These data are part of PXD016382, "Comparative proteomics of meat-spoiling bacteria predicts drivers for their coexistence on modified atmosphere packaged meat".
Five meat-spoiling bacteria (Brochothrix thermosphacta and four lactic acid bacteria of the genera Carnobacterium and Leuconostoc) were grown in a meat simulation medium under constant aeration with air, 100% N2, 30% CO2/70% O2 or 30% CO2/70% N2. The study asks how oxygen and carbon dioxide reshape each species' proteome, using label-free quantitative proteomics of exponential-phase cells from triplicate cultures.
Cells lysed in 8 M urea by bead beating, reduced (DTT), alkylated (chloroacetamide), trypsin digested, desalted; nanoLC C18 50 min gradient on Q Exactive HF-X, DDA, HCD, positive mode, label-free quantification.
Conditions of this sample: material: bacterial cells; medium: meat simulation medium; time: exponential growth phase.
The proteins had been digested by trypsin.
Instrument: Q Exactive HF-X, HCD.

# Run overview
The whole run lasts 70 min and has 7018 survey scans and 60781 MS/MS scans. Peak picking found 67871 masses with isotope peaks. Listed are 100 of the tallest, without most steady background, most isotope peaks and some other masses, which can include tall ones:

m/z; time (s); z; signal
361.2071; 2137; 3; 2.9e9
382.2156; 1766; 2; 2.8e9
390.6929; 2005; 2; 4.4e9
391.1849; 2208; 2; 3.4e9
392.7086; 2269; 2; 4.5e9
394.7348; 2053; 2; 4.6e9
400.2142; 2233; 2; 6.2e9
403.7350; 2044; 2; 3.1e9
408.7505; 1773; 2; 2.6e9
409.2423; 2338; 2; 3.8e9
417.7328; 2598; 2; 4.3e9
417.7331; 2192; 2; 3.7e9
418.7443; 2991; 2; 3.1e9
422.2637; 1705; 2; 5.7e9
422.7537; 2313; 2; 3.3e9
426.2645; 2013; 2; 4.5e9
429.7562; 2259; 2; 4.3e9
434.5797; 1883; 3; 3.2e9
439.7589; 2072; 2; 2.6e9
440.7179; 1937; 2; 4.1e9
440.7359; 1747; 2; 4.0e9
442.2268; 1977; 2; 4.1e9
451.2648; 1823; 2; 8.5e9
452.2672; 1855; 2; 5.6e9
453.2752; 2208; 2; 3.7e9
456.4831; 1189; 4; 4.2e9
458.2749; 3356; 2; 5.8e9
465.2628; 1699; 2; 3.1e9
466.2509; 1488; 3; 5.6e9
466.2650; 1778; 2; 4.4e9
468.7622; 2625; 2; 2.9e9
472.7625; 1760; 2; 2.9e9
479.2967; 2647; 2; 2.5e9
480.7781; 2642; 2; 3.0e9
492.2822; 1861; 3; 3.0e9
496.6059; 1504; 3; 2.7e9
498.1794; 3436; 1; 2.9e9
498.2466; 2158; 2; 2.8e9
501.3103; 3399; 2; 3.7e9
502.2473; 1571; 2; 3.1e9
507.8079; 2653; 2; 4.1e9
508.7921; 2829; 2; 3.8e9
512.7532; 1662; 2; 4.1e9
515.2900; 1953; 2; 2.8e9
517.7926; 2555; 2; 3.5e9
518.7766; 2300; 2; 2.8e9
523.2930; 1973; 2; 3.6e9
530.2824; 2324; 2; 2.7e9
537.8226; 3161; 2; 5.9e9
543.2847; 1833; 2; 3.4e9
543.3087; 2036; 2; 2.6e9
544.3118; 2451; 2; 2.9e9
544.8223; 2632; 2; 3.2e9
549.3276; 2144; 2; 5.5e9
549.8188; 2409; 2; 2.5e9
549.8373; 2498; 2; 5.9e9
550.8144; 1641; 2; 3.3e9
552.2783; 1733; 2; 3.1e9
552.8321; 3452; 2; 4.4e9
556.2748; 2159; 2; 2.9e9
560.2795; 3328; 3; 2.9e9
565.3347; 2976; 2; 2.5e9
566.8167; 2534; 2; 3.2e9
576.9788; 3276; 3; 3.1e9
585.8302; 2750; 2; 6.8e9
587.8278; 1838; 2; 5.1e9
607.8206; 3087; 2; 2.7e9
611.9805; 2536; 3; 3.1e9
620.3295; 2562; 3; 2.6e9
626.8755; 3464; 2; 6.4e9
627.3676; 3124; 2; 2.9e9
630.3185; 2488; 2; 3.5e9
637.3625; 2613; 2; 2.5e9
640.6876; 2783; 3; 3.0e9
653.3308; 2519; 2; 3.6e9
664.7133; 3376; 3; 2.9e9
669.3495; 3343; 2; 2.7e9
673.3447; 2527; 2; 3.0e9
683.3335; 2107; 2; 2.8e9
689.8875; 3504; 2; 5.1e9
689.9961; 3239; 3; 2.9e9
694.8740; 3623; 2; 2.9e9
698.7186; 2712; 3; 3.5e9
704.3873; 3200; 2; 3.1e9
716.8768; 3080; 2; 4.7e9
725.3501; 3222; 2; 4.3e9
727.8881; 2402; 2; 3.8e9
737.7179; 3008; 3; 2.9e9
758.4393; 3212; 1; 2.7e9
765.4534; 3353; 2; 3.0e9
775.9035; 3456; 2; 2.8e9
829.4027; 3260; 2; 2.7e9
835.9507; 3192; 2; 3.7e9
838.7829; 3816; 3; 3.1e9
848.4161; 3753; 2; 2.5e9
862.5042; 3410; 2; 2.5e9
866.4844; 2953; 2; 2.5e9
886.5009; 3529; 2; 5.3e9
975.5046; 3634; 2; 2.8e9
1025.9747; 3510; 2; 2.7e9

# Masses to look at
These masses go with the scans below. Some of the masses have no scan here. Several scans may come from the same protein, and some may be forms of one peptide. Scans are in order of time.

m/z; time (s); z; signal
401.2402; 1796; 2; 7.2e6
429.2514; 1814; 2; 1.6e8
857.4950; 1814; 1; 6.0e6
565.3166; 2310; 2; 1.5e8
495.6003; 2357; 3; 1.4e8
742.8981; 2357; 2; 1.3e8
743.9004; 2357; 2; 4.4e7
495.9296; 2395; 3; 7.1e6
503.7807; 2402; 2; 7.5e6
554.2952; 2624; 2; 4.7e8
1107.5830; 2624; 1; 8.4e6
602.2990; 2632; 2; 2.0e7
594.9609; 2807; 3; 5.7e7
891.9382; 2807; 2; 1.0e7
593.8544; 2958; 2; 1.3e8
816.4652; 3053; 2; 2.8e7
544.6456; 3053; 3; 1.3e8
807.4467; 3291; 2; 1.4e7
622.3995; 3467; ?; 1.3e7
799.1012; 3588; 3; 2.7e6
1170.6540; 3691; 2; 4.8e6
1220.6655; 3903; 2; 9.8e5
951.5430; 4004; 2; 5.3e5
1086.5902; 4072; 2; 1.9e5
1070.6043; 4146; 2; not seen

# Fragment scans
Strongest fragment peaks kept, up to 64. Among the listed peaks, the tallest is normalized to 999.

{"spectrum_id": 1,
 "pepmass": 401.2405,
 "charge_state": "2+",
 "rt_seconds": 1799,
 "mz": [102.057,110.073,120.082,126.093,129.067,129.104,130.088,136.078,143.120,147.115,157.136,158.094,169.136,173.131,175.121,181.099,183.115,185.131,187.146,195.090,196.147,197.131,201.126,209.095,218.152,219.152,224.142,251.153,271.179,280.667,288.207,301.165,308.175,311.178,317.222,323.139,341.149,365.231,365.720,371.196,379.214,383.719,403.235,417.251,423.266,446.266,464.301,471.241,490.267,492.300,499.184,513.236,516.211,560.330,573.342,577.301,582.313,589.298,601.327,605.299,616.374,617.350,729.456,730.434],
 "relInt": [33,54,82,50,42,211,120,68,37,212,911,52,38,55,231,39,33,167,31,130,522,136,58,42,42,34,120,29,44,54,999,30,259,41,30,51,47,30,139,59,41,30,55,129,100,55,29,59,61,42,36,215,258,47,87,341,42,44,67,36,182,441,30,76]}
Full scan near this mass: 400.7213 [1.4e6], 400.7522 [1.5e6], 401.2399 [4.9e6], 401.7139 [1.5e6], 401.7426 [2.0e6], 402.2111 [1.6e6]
Proposed peptide: ALGHLYK (confident)
What each peak is: 110.073 is H immonium, 129.104 is y1-H2O, 130.088 is y1-NH3, 136.078 is Y immonium, 147.115 is y1, 157.136 is a2, 185.131 is b2, 224.142 is b3-H2O, 280.667 is y4++, 308.175 is internal LGH, 365.720 is y6++, 379.214 is b4, 423.266 is y3, 464.301 is a5, 471.241 is internal GHLY, 492.300 is b5, 560.330 is y4, 617.350 is y5, 730.434 is y6

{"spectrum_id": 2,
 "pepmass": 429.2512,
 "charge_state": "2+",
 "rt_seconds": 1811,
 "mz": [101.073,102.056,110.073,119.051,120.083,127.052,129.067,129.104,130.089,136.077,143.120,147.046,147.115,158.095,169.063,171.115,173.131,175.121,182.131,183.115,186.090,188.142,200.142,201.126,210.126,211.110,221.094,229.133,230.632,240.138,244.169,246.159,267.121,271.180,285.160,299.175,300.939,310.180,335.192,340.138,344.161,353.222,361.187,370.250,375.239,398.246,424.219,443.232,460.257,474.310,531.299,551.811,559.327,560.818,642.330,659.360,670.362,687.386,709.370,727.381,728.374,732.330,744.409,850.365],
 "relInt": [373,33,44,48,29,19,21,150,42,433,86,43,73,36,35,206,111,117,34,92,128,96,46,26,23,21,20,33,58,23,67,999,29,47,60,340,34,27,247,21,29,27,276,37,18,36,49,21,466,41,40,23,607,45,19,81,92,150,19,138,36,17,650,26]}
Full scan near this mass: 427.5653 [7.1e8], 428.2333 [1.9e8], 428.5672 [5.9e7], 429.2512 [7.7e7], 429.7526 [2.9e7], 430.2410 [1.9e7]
Proposed peptide: LGQVVDAR (confident)
What each peak is: 101.073 is Q immonium, 143.120 is a2, 158.095 is y1-NH3, 171.115 is b2, 175.121 is y1, 186.090 is internal GQ, 229.133 is y2-NH3, 230.632 is y4++, 246.159 is y2, 271.180 is a3, 285.160 is internal GQV, 299.175 is b3, 335.192 is y6-H2O++, 344.161 is y3-NH3, 361.187 is y3, 370.250 is a4, 398.246 is b4, 443.232 is y4-NH3, 460.257 is y4, 559.327 is y5, 670.362 is y6-NH3, 687.386 is y6, 727.381 is y7-NH3, 744.409 is y7

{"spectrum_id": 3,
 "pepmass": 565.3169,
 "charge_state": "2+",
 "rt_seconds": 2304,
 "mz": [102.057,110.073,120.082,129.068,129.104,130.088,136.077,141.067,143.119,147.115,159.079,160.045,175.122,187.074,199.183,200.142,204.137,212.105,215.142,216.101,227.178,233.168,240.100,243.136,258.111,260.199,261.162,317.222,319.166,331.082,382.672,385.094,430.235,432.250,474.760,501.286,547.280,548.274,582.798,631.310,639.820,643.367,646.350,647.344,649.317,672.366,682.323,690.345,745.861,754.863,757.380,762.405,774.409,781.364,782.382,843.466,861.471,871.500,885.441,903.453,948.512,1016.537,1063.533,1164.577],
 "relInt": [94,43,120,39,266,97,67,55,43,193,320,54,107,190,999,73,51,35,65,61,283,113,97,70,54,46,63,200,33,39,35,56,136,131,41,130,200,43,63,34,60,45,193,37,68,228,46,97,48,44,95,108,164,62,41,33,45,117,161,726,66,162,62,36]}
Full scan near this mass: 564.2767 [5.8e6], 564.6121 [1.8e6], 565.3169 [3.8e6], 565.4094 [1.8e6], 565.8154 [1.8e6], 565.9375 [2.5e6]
Proposed peptide: IIEQVDDGIK (confident)
What each peak is: 102.057 is E immonium, 129.104 is y1-H2O, 130.088 is y1-NH3, 147.115 is y1, 199.183 is a2, 215.142 is internal IE-CO, 227.178 is b2, 240.100 is internal EQ-H2O, 243.136 is internal IE, 258.111 is internal EQ, 260.199 is y2, 317.222 is y3, 432.250 is y4, 547.280 is y5, 646.350 is y6, 757.380 is y7-NH3, 774.409 is y7, 885.441 is y8-H2O, 903.453 is y8, 1016.537 is y9

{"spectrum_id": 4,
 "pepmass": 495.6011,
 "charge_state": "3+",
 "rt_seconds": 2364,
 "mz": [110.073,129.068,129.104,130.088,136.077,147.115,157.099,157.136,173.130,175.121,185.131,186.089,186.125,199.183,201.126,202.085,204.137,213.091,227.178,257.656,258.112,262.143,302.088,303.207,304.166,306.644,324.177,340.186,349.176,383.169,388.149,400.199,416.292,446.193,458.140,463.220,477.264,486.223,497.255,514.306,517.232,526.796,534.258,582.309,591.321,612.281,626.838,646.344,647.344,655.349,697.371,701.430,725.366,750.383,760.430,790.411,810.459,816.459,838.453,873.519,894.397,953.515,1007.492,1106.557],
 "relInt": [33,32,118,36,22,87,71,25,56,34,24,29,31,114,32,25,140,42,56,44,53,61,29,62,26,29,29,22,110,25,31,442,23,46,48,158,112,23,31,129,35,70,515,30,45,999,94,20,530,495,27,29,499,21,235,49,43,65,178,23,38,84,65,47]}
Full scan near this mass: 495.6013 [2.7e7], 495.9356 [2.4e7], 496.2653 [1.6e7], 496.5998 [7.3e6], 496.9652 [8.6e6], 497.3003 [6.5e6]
Proposed peptide: RAGDPDILIANSDK (confident)
What each peak is: 129.068 is internal AG, 129.104 is y1-H2O, 130.088 is y1-NH3, 147.115 is y1, 157.136 is internal IA-CO, 185.131 is internal IA, 186.089 is internal AN, 199.183 is internal IL-CO, 202.085 is internal NS, 213.091 is internal DP, 227.178 is internal IL, 262.143 is y2, 306.644 is b6++, 324.177 is y6++, 349.176 is y3, 383.169 is b4-NH3, 388.149 is internal ANSD, 400.199 is b4, 446.193 is y4-NH3, 463.220 is y4, 497.255 is b5, 517.232 is y5-NH3, 534.258 is y5, 612.281 is b6, 647.344 is y6, 697.371 is a7, 725.366 is b7, 760.430 is y7, 810.459 is a8, 838.453 is b8, 873.519 is y8

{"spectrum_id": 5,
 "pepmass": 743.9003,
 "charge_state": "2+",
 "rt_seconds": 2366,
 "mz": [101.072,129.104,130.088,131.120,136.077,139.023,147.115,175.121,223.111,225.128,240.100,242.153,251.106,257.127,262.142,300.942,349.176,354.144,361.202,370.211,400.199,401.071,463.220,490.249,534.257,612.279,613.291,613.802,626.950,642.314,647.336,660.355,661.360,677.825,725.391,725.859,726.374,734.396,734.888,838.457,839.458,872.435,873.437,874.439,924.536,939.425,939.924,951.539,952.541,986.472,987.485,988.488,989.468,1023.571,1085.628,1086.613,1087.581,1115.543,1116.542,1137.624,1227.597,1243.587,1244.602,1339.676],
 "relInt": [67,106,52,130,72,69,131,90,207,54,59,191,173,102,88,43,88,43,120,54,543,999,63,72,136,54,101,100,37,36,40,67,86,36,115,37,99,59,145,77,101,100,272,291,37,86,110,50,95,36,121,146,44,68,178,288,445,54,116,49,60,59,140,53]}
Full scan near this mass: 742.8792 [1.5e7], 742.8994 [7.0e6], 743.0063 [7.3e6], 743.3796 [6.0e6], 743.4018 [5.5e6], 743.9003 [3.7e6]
Proposed peptide: RAGDPDILIANSDK selected as M+2 (confident)
What each peak is: 129.104 is y1-H2O, 130.088 is y1-NH3, 147.115 is y1, 262.142 is y2, 349.176 is y3, 400.199 is b4, 463.220 is y4, 534.257 is y5, 612.279 is b6, 647.336 is y6, 838.457 is b8, 839.458 is b8 13C, 951.539 is b9, 952.541 is b9 13C

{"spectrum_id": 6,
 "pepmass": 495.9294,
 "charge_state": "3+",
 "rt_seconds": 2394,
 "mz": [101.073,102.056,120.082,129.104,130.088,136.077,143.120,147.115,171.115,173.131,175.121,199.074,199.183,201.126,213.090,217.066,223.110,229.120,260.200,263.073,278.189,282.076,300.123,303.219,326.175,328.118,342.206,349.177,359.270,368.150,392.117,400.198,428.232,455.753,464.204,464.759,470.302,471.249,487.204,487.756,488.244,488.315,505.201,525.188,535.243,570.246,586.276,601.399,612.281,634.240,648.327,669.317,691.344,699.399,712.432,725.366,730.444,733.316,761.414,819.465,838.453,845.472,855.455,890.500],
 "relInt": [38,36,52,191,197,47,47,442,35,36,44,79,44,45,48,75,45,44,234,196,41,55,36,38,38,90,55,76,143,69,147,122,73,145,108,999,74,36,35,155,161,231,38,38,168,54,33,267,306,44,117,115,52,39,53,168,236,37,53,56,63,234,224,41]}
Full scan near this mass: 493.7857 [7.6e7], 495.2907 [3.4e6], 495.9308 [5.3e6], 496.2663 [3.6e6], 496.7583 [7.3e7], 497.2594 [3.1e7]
Against scan 4, this peptide measures about 0.98 Da heavier. Shared peaks include scan 4's b4, b6, b7, b8, y1 and y3. Moved by the same mass: that scan's y4 to 464.204, y5 to 535.243, y6 to 648.327, y7 to 761.414.
Proposed peptide: RAGDPDILIAN(deam)SDK (confident)
What each peak is: 129.104 is y1-H2O, 130.088 is y1-NH3, 147.115 is y1, 326.175 is internal PDI, 328.118 is internal DPD, 342.206 is internal DIL, 349.177 is y3, 400.198 is b4, 464.204 is y4, 535.243 is y5, 612.281 is b6, 648.327 is y6, 725.366 is b7, 761.414 is y7, 838.453 is b8

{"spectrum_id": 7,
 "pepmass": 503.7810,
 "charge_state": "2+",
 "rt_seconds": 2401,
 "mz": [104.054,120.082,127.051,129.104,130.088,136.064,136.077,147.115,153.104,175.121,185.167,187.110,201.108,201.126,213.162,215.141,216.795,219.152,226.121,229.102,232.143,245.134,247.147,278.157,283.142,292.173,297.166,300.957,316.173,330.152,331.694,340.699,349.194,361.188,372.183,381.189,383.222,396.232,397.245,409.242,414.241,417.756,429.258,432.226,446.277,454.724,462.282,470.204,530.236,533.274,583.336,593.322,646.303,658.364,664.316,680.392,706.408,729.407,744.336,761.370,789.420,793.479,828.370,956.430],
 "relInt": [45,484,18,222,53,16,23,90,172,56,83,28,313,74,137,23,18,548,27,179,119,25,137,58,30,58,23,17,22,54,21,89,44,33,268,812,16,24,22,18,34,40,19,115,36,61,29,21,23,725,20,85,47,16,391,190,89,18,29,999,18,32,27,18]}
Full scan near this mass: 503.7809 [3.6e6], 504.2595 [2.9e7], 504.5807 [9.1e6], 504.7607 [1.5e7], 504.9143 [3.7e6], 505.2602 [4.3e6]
Proposed peptide: GDKLMLAMK (fairly confident)
What each peak is: 104.054 is M immonium, 129.104 is y1-H2O, 130.088 is y1-NH3, 147.115 is y1, 278.157 is y2, 283.142 is b3-H2O, 297.166 is y5++, 349.194 is y3, 396.232 is b4-H2O, 409.242 is y7-NH3++, 414.241 is b4, 417.756 is y7++, 462.282 is y4, 593.322 is y5, 658.364 is b6, 706.408 is y6, 729.407 is b7
Probably mixed in: VFPMTAEGR [z=2] - 175.121 is y1, 232.143 is y2, 247.147 is b2, 361.188 is y3, 432.226 is y4, 533.274 is y5, 664.316 is y6, 761.370 is y7

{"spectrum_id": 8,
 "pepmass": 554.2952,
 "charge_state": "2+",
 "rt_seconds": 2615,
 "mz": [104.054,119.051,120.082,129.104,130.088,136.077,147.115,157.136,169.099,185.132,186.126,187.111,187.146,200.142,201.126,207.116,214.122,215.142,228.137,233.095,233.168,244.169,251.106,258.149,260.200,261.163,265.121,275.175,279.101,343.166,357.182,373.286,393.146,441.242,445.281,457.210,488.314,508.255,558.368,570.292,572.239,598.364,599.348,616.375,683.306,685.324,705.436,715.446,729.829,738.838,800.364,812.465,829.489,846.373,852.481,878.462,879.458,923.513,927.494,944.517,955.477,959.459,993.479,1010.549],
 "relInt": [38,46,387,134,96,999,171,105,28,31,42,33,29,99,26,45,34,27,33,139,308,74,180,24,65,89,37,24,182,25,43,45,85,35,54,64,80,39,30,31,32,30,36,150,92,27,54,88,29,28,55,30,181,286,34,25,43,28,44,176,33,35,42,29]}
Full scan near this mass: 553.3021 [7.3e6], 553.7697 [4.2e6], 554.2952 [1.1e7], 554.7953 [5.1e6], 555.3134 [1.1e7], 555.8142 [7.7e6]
Proposed peptide: YDNVQDIIK (confident)
What each peak is: 129.104 is y1-H2O, 130.088 is y1-NH3, 136.077 is Y immonium, 147.115 is y1, 186.126 is internal NV-CO, 200.142 is internal VQ-CO, 214.122 is internal NV, 228.137 is internal VQ, 251.106 is a2, 260.200 is y2, 279.101 is b2, 343.166 is internal VQD, 357.182 is internal QDI, 373.286 is y3, 393.146 is b3, 457.210 is internal DNVQ, 488.314 is y4, 598.364 is y5-H2O, 599.348 is y5-NH3, 616.375 is y5, 715.446 is y6, 812.465 is y7-NH3, 829.489 is y7, 927.494 is y8-NH3, 944.517 is y8

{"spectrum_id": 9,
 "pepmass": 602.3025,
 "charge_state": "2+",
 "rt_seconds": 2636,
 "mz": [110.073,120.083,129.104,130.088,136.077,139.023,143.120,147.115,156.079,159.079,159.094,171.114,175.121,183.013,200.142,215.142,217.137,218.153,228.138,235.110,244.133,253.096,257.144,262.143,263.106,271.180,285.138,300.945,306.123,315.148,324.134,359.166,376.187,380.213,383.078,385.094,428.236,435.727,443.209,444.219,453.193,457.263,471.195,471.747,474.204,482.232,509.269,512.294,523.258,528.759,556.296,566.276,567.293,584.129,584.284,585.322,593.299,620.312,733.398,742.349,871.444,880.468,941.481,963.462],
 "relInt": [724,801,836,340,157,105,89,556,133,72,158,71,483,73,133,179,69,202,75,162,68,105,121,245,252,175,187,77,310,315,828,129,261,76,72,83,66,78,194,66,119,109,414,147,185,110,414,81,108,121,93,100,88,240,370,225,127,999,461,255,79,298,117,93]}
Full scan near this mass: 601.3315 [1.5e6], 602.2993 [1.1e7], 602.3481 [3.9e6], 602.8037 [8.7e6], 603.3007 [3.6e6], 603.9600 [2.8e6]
Proposed peptide: ADHFLPFNDK (confident)
What each peak is: 110.073 is H immonium, 120.083 is F immonium, 129.104 is y1-H2O, 130.088 is y1-NH3, 147.115 is y1, 159.079 is a2, 244.133 is y2-H2O, 253.096 is internal DH, 257.144 is internal HF-CO, 262.143 is y2, 285.138 is internal HF, 306.123 is b3-H2O, 324.134 is b3, 376.187 is y3, 453.193 is b4-H2O, 474.204 is internal PFND, 509.269 is y8++, 523.258 is y4, 556.296 is a5, 566.276 is b5-H2O, 584.284 is b5, 593.299 is parent-H2O++, 620.312 is y5, 733.398 is y6, 880.468 is y7

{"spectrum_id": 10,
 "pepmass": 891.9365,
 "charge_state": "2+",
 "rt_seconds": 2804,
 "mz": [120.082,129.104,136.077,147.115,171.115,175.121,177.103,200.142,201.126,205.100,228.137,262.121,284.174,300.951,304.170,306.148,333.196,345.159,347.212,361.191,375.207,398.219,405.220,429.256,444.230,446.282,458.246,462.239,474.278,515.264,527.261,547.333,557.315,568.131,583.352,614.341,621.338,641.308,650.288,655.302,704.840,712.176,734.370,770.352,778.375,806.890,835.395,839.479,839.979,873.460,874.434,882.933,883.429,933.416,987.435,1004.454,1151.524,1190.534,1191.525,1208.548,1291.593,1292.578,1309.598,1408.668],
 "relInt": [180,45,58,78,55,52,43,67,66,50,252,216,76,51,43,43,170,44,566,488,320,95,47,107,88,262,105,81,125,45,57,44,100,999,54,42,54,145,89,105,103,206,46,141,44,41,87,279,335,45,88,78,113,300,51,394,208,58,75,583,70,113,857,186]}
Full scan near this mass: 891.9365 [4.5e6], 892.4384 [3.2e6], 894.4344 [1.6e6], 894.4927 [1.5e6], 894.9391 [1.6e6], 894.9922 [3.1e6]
Proposed peptide: IGGFVTGFAYENENHK (confident)
What each peak is: 120.082 is F immonium, 129.104 is y1-H2O, 136.077 is Y immonium, 147.115 is y1, 171.115 is b2, 177.103 is internal GF-CO, 200.142 is a3, 201.126 is internal VT, 205.100 is internal GF, 228.137 is b3, 262.121 is internal GGF, 284.174 is y2, 304.170 is internal GFV, 306.148 is internal TGF, 347.212 is a4, 361.191 is internal GGFV, 375.207 is b4, 398.219 is y3, 405.220 is internal GFVT, 446.282 is a5, 474.278 is b5, 527.261 is y4, 557.315 is b6-H2O, 614.341 is b7-H2O, 641.308 is y5, 655.302 is y11++, 704.840 is y12++, 770.352 is y6, 778.375 is y13++, 806.890 is y14++, 835.395 is y15++, 882.933 is parent-H2O++, 883.429 is parent-NH3++, 933.416 is y7, 987.435 is y8-NH3, 1004.454 is y8, 1151.524 is y9, 1190.534 is y10-H2O, 1191.525 is y10-NH3, 1208.548 is y10, 1291.593 is y11-H2O, 1292.578 is y11-NH3, 1309.598 is y11, 1408.668 is y12

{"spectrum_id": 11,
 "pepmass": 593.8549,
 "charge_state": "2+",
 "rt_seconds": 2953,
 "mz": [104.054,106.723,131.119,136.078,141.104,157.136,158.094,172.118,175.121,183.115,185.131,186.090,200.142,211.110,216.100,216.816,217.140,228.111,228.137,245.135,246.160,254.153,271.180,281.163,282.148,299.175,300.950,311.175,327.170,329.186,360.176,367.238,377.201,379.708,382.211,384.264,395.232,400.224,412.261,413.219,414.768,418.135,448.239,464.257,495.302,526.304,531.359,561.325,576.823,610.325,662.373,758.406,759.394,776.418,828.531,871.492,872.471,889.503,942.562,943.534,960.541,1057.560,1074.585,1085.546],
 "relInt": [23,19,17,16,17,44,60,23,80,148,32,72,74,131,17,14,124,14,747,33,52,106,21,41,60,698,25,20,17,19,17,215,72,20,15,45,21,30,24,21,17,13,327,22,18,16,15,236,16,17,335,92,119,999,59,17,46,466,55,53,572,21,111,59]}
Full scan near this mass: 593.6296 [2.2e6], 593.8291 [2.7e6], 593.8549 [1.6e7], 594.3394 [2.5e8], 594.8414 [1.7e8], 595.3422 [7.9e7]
Proposed peptide: MINPTVGTIIK (fairly confident)
What each peak is: 104.054 is M immonium, 217.140 is a2, 245.135 is b2, 414.768 is y8++, 531.359 is y5, 828.531 is y8
Probably mixed in: LNALNTIAMAR [z=2] - 175.121 is y1, 228.137 is b2, 246.160 is y2, 299.175 is b3, 377.201 is y3, 412.261 is b4, 448.239 is y4, 526.304 is b5, 561.325 is y5, 662.373 is y6, 776.418 is y7, 889.503 is y8, 960.541 is y9, 1074.585 is y10

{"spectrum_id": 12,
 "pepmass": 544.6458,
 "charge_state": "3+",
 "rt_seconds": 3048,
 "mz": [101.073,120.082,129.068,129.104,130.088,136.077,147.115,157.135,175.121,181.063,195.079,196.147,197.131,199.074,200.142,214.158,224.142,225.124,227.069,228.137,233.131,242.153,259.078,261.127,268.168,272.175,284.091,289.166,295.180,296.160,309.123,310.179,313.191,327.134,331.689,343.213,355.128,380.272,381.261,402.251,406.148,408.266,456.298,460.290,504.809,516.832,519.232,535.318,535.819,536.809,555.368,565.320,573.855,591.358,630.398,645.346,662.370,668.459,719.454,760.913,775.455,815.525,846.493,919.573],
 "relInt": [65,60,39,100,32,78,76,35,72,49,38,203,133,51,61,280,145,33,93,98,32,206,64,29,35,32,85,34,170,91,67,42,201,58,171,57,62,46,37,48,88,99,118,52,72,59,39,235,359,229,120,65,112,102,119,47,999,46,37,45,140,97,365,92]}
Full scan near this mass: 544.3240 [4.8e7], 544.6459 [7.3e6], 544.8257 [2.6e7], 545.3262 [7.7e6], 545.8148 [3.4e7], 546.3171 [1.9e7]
Proposed peptide: EDGALNLSLKPLAYK (fairly confident)
What each peak is: 129.104 is y1-H2O, 130.088 is y1-NH3, 136.077 is Y immonium, 147.115 is y1, 227.069 is b2-H2O, 284.091 is b3-H2O, 310.179 is y2, 355.128 is b4-H2O, 460.290 is y8++, 516.832 is y9++, 573.855 is y10++, 591.358 is y5, 630.398 is y11++, 719.454 is y6, 919.573 is y8
Probably mixed in: QLALPYINR [z=2] - 175.121 is y1, 242.153 is b2, 289.166 is y2, 313.191 is b3, 402.251 is y3, 565.320 is y4, 662.370 is y5, 775.455 is y6, 846.493 is y7

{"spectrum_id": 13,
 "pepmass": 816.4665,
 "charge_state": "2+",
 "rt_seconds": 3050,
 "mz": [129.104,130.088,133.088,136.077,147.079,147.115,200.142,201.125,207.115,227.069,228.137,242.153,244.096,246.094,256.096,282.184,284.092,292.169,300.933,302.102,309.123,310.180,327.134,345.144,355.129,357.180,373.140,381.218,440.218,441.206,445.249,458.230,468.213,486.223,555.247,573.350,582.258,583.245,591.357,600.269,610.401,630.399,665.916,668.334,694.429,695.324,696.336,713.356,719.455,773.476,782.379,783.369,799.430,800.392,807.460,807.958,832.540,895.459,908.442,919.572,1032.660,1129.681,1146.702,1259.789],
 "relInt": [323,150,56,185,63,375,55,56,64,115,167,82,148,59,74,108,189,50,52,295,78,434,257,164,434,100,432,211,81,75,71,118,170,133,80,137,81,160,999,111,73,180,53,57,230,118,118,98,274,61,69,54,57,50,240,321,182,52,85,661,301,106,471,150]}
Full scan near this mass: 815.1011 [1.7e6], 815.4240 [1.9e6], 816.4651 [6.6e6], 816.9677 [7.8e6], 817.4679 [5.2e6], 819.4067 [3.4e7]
Same neutral mass as scan 12, at another charge and at about the same time. The peaks in common include scan 12's y1, y2, y5, y6, y8 and y11++.
Proposed peptide: EDGALNLSLKPLAYK (confident)
What each peak is: 129.104 is y1-H2O, 130.088 is y1-NH3, 136.077 is Y immonium, 147.115 is y1, 200.142 is internal LN-CO, 201.125 is internal LS, 227.069 is b2-H2O, 228.137 is internal LN, 242.153 is internal GAL, 244.096 is internal DGA, 282.184 is internal PLA, 284.092 is b3-H2O, 292.169 is y2-H2O, 302.102 is b3, 310.180 is y2, 345.144 is a4, 355.129 is b4-H2O, 357.180 is internal DGAL, 373.140 is b4, 381.218 is y3, 445.249 is internal PLAY, 458.230 is a5, 468.213 is b5-H2O, 486.223 is b5, 582.258 is b6-H2O, 583.245 is b6-NH3, 591.357 is y5, 600.269 is b6, 630.399 is y11++, 665.916 is y12++, 694.429 is y13++, 713.356 is b7, 719.455 is y6, 782.379 is b8-H2O, 783.369 is b8-NH3, 800.392 is b8, 807.460 is parent-H2O++, 807.958 is parent-NH3++, 832.540 is y7, 895.459 is b9-H2O, 919.572 is y8, 1032.660 is y9, 1129.681 is y10-NH3, 1146.702 is y10, 1259.789 is y11

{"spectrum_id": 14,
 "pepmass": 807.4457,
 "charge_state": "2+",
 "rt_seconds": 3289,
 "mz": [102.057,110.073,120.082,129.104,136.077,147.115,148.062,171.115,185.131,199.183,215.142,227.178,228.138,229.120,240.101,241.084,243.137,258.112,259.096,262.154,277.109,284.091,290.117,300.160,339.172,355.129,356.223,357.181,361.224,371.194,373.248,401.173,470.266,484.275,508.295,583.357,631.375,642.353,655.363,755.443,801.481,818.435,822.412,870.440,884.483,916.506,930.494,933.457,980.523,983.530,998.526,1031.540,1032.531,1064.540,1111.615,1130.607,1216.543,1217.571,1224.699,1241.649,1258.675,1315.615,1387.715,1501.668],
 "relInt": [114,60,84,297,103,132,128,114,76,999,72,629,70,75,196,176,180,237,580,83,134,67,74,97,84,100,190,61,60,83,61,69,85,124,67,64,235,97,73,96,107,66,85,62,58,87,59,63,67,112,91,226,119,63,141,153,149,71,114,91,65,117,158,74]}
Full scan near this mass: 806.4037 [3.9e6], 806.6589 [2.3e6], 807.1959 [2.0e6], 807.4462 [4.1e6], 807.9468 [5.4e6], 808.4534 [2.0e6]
Against scan 3, the neutral mass is about 484.26 Da heavier. Shared peaks include scan 3's b2. Moved by the same mass: that scan's y1 to 631.375 (y5 here), y3 to 801.481 (y7 here), y4 to 916.506 (y8 here), y5 to 1031.540 (y9 here), y6 to 1130.607 (y10 here).
Proposed peptide: IIEQVDDGIKLIEE (confident)
What each peak is: 102.057 is E immonium, 148.062 is y1, 171.115 is internal GI, 199.183 is a2, 215.142 is internal IE-CO, 227.178 is b2, 228.138 is internal QV, 240.101 is internal EQ-H2O, 243.137 is internal IE, 258.112 is internal EQ, 259.096 is y2-H2O, 277.109 is y2, 339.172 is internal EQV-H2O, 356.223 is b3, 357.181 is internal EQV, 401.173 is internal DDGI, 470.266 is internal IEQV, 583.357 is b5, 631.375 is y5, 801.481 is y7, 870.440 is b8, 916.506 is y8, 1031.540 is y9, 1111.615 is b10, 1130.607 is y10, 1224.699 is b11, 1241.649 is y11-NH3, 1258.675 is y11, 1387.715 is y12

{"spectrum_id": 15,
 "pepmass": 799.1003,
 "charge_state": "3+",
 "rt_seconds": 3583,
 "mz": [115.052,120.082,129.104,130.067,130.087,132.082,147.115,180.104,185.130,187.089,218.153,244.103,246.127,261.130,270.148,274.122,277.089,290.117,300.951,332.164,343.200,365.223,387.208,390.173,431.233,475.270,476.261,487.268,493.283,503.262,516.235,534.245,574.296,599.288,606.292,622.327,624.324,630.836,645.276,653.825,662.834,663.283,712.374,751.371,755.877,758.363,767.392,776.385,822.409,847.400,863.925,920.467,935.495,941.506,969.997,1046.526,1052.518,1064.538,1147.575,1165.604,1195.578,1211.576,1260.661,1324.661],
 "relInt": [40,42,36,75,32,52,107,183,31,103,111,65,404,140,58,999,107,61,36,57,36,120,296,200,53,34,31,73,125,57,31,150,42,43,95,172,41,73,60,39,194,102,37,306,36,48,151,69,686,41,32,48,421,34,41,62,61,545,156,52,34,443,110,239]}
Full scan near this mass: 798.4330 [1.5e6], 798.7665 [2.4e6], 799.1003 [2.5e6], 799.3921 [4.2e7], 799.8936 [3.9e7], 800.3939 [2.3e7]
Proposed peptide: IAGTLVITDEYYLGFIHPSQR selected as M+2 (tentative)
What each peak is: 120.082 is F immonium, 185.130 is b2, 343.200 is b4, 487.268 is y4, 624.324 is y5, 941.506 is y8

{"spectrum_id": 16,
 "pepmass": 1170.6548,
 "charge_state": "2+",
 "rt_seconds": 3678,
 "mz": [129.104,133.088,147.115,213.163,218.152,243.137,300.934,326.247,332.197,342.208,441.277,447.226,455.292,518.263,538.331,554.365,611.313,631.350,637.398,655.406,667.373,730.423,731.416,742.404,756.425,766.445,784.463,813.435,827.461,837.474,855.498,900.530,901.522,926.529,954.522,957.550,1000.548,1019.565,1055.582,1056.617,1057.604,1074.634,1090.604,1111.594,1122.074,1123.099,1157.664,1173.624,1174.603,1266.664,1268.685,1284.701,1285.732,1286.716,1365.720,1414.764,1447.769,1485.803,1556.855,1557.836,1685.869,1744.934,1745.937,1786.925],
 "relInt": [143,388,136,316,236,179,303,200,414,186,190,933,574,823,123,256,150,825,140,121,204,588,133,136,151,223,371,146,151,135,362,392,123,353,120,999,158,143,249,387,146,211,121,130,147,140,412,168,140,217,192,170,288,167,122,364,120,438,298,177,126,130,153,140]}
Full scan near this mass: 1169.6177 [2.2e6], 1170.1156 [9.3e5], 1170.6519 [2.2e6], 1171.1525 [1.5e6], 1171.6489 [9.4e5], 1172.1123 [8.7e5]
Proposed peptide: unidentified

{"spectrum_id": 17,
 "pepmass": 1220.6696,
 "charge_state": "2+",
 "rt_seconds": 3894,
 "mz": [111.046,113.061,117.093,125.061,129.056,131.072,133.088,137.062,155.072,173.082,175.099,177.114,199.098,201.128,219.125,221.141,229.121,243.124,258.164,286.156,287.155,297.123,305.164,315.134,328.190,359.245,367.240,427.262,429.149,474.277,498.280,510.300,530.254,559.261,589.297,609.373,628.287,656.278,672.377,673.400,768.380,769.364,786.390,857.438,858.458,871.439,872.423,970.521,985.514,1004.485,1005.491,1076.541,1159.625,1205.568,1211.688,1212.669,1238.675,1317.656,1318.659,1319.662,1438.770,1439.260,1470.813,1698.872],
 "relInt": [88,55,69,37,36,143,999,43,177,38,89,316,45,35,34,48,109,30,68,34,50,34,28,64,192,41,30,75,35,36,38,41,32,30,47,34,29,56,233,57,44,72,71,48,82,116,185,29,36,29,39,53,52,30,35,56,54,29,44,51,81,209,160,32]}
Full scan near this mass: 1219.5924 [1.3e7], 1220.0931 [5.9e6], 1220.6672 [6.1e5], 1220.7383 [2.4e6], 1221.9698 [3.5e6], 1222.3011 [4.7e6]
Proposed peptide: DLVVSLDDLPTISTLWPQKGDK (fairly confident)
What each peak is: 201.128 is a2, 229.121 is b2, 328.190 is b3, 427.262 is b4, 609.373 is b6-H2O, 672.377 is y6, 857.438 is b8, 858.458 is y7, 970.521 is b9, 1159.625 is y10, 1470.813 is y13

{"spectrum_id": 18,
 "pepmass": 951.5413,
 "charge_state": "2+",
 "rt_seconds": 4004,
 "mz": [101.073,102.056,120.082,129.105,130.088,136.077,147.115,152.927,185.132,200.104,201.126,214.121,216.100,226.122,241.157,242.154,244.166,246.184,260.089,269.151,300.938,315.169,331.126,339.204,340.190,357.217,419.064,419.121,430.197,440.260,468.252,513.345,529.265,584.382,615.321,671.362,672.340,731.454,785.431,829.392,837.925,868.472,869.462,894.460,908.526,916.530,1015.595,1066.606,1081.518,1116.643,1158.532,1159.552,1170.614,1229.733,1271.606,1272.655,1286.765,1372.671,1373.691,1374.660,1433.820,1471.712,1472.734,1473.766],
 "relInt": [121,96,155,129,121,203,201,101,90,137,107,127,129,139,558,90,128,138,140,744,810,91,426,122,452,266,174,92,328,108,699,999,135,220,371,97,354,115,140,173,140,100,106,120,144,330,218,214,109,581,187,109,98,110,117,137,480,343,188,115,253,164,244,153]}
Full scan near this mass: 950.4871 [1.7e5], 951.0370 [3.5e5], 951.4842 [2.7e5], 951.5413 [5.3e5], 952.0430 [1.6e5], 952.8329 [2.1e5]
Proposed peptide: no confident match

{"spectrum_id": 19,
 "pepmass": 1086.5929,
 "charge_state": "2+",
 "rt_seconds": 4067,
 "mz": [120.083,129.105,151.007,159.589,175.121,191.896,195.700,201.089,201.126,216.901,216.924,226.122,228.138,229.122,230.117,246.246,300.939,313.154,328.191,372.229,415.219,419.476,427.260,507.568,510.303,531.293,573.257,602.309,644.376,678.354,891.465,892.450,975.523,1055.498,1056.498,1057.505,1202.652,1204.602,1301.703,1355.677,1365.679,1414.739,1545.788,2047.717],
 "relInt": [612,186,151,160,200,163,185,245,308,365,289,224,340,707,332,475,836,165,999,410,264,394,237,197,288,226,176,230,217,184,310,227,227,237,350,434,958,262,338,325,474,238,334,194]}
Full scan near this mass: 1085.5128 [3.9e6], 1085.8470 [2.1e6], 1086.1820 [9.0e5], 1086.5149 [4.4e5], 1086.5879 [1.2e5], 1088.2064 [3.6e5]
Proposed peptide: DLVVSLDDLPTISTLW(diox)PQK (doubtful)
What each peak is: 129.105 is y1-H2O, 201.126 is a2, 229.122 is b2, 328.191 is b3, 372.229 is y3, 427.260 is b4, 891.465 is y7, 1202.652 is y10, 1545.788 is y13

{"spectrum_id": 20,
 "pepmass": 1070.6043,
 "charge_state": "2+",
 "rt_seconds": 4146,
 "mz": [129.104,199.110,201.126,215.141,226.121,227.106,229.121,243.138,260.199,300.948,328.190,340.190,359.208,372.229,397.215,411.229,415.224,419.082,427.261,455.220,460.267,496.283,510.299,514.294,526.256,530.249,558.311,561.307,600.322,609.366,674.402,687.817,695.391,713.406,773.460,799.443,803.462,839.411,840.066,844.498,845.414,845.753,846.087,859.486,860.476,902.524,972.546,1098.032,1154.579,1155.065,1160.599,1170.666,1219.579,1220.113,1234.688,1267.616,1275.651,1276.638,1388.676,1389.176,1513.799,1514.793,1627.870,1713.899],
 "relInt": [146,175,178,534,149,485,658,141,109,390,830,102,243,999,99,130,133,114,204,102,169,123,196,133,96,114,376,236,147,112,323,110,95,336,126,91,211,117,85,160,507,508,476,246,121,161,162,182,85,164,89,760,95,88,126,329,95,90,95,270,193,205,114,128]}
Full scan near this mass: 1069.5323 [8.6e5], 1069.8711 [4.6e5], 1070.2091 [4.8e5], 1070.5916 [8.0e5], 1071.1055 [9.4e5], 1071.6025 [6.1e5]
Against scan 17, the neutral mass is about 300.13 Da lighter. Recurring here: scan 17's b2, b3 and b4. Shifted by that mass: that scan's y13 to 1170.666 (y10 here).
Proposed peptide: DLVVSLDDLPTISTLWPQK (fairly confident)
What each peak is: 129.104 is y1-H2O, 201.126 is a2, 229.121 is b2, 328.190 is b3, 372.229 is y3, 415.224 is internal VSLD, 427.261 is b4, 496.283 is b5-H2O, 514.294 is b5, 558.311 is y4, 609.366 is b6-H2O, 1170.666 is y10, 1513.799 is y13, 1514.793 is y13 13C
Probably mixed in: THTFLIPILNQLSQNEQYVQAVITTPSR [z=3] - 359.208 is y3, 561.307 is y5, 600.322 is b5, 713.406 is b6, 773.460 is y7, 844.498 is y8, 1234.688 is y11

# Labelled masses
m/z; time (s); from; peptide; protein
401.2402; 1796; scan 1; ALGHLYK; RNA-binding protein (A0AB35G144)
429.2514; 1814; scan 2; LGQVVDAR; RNA-binding protein (A0AB35G144)
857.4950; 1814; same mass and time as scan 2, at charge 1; LGQVVDAR; RNA-binding protein (A0AB35G144)
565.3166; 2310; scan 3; IIEQVDDGIK; RNA-binding protein (A0AB35G144)
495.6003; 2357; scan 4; RAGDPDILIANSDK; galE
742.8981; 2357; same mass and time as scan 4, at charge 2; RAGDPDILIANSDK; galE
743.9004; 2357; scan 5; RAGDPDILIANSDK selected as M+2; galE
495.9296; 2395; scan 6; RAGDPDILIAN(deam)SDK; galE
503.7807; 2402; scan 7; GDKLMLAMK; RNA-binding protein (A0AB35G144)
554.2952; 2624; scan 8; YDNVQDIIK; galE
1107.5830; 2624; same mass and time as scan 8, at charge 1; YDNVQDIIK; galE
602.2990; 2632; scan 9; ADHFLPFNDK; RNA-binding protein (A0AB35G144)
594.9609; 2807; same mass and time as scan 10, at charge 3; IGGFVTGFAYENENHK; RNA-binding protein (A0AB35G144)
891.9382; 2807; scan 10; IGGFVTGFAYENENHK; RNA-binding protein (A0AB35G144)
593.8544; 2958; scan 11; MINPTVGTIIK; RNA-binding protein (A0AB35G144)
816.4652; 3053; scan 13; EDGALNLSLKPLAYK; RNA-binding protein (A0AB35G144)
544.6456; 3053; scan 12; EDGALNLSLKPLAYK; RNA-binding protein (A0AB35G144)
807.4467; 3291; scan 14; IIEQVDDGIKLIEE; RNA-binding protein (A0AB35G144)
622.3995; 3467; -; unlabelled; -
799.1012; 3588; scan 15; IAGTLVITDEYYLGFIHPSQR selected as M+2 (only a guess); RNA-binding protein (A0AB35G144), if the peptide is right
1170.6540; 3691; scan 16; unlabelled; -
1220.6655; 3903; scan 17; DLVVSLDDLPTISTLWPQKGDK; RNA-binding protein (A0AB35G144)
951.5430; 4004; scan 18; unlabelled; -
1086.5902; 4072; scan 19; DLVVSLDDLPTISTLW(diox)PQK (only a guess); RNA-binding protein (A0AB35G144), if the peptide is right
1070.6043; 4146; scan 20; DLVVSLDDLPTISTLWPQK; RNA-binding protein (A0AB35G144)

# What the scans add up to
- Scans 1, 2, 3, 7, 9, 10, 11, 12, 13, 14, 17 and 20: 11 peptides of RNA-binding protein (KII88_07650, A0AB35G144). These scans cover residues 1-11, 44-59, 98-125, 193-200, 206-220, 237-246, 266-272 and 275-288 of its 288 residues. Scans 15 and 19 may belong here too.
- Scans 4, 5, 6 and 8: 2 peptides of UDP-glucose 4-epimerase (galE, A0AB35G1G7). These scans cover residues 282-295 and 306-314 of its 330 residues.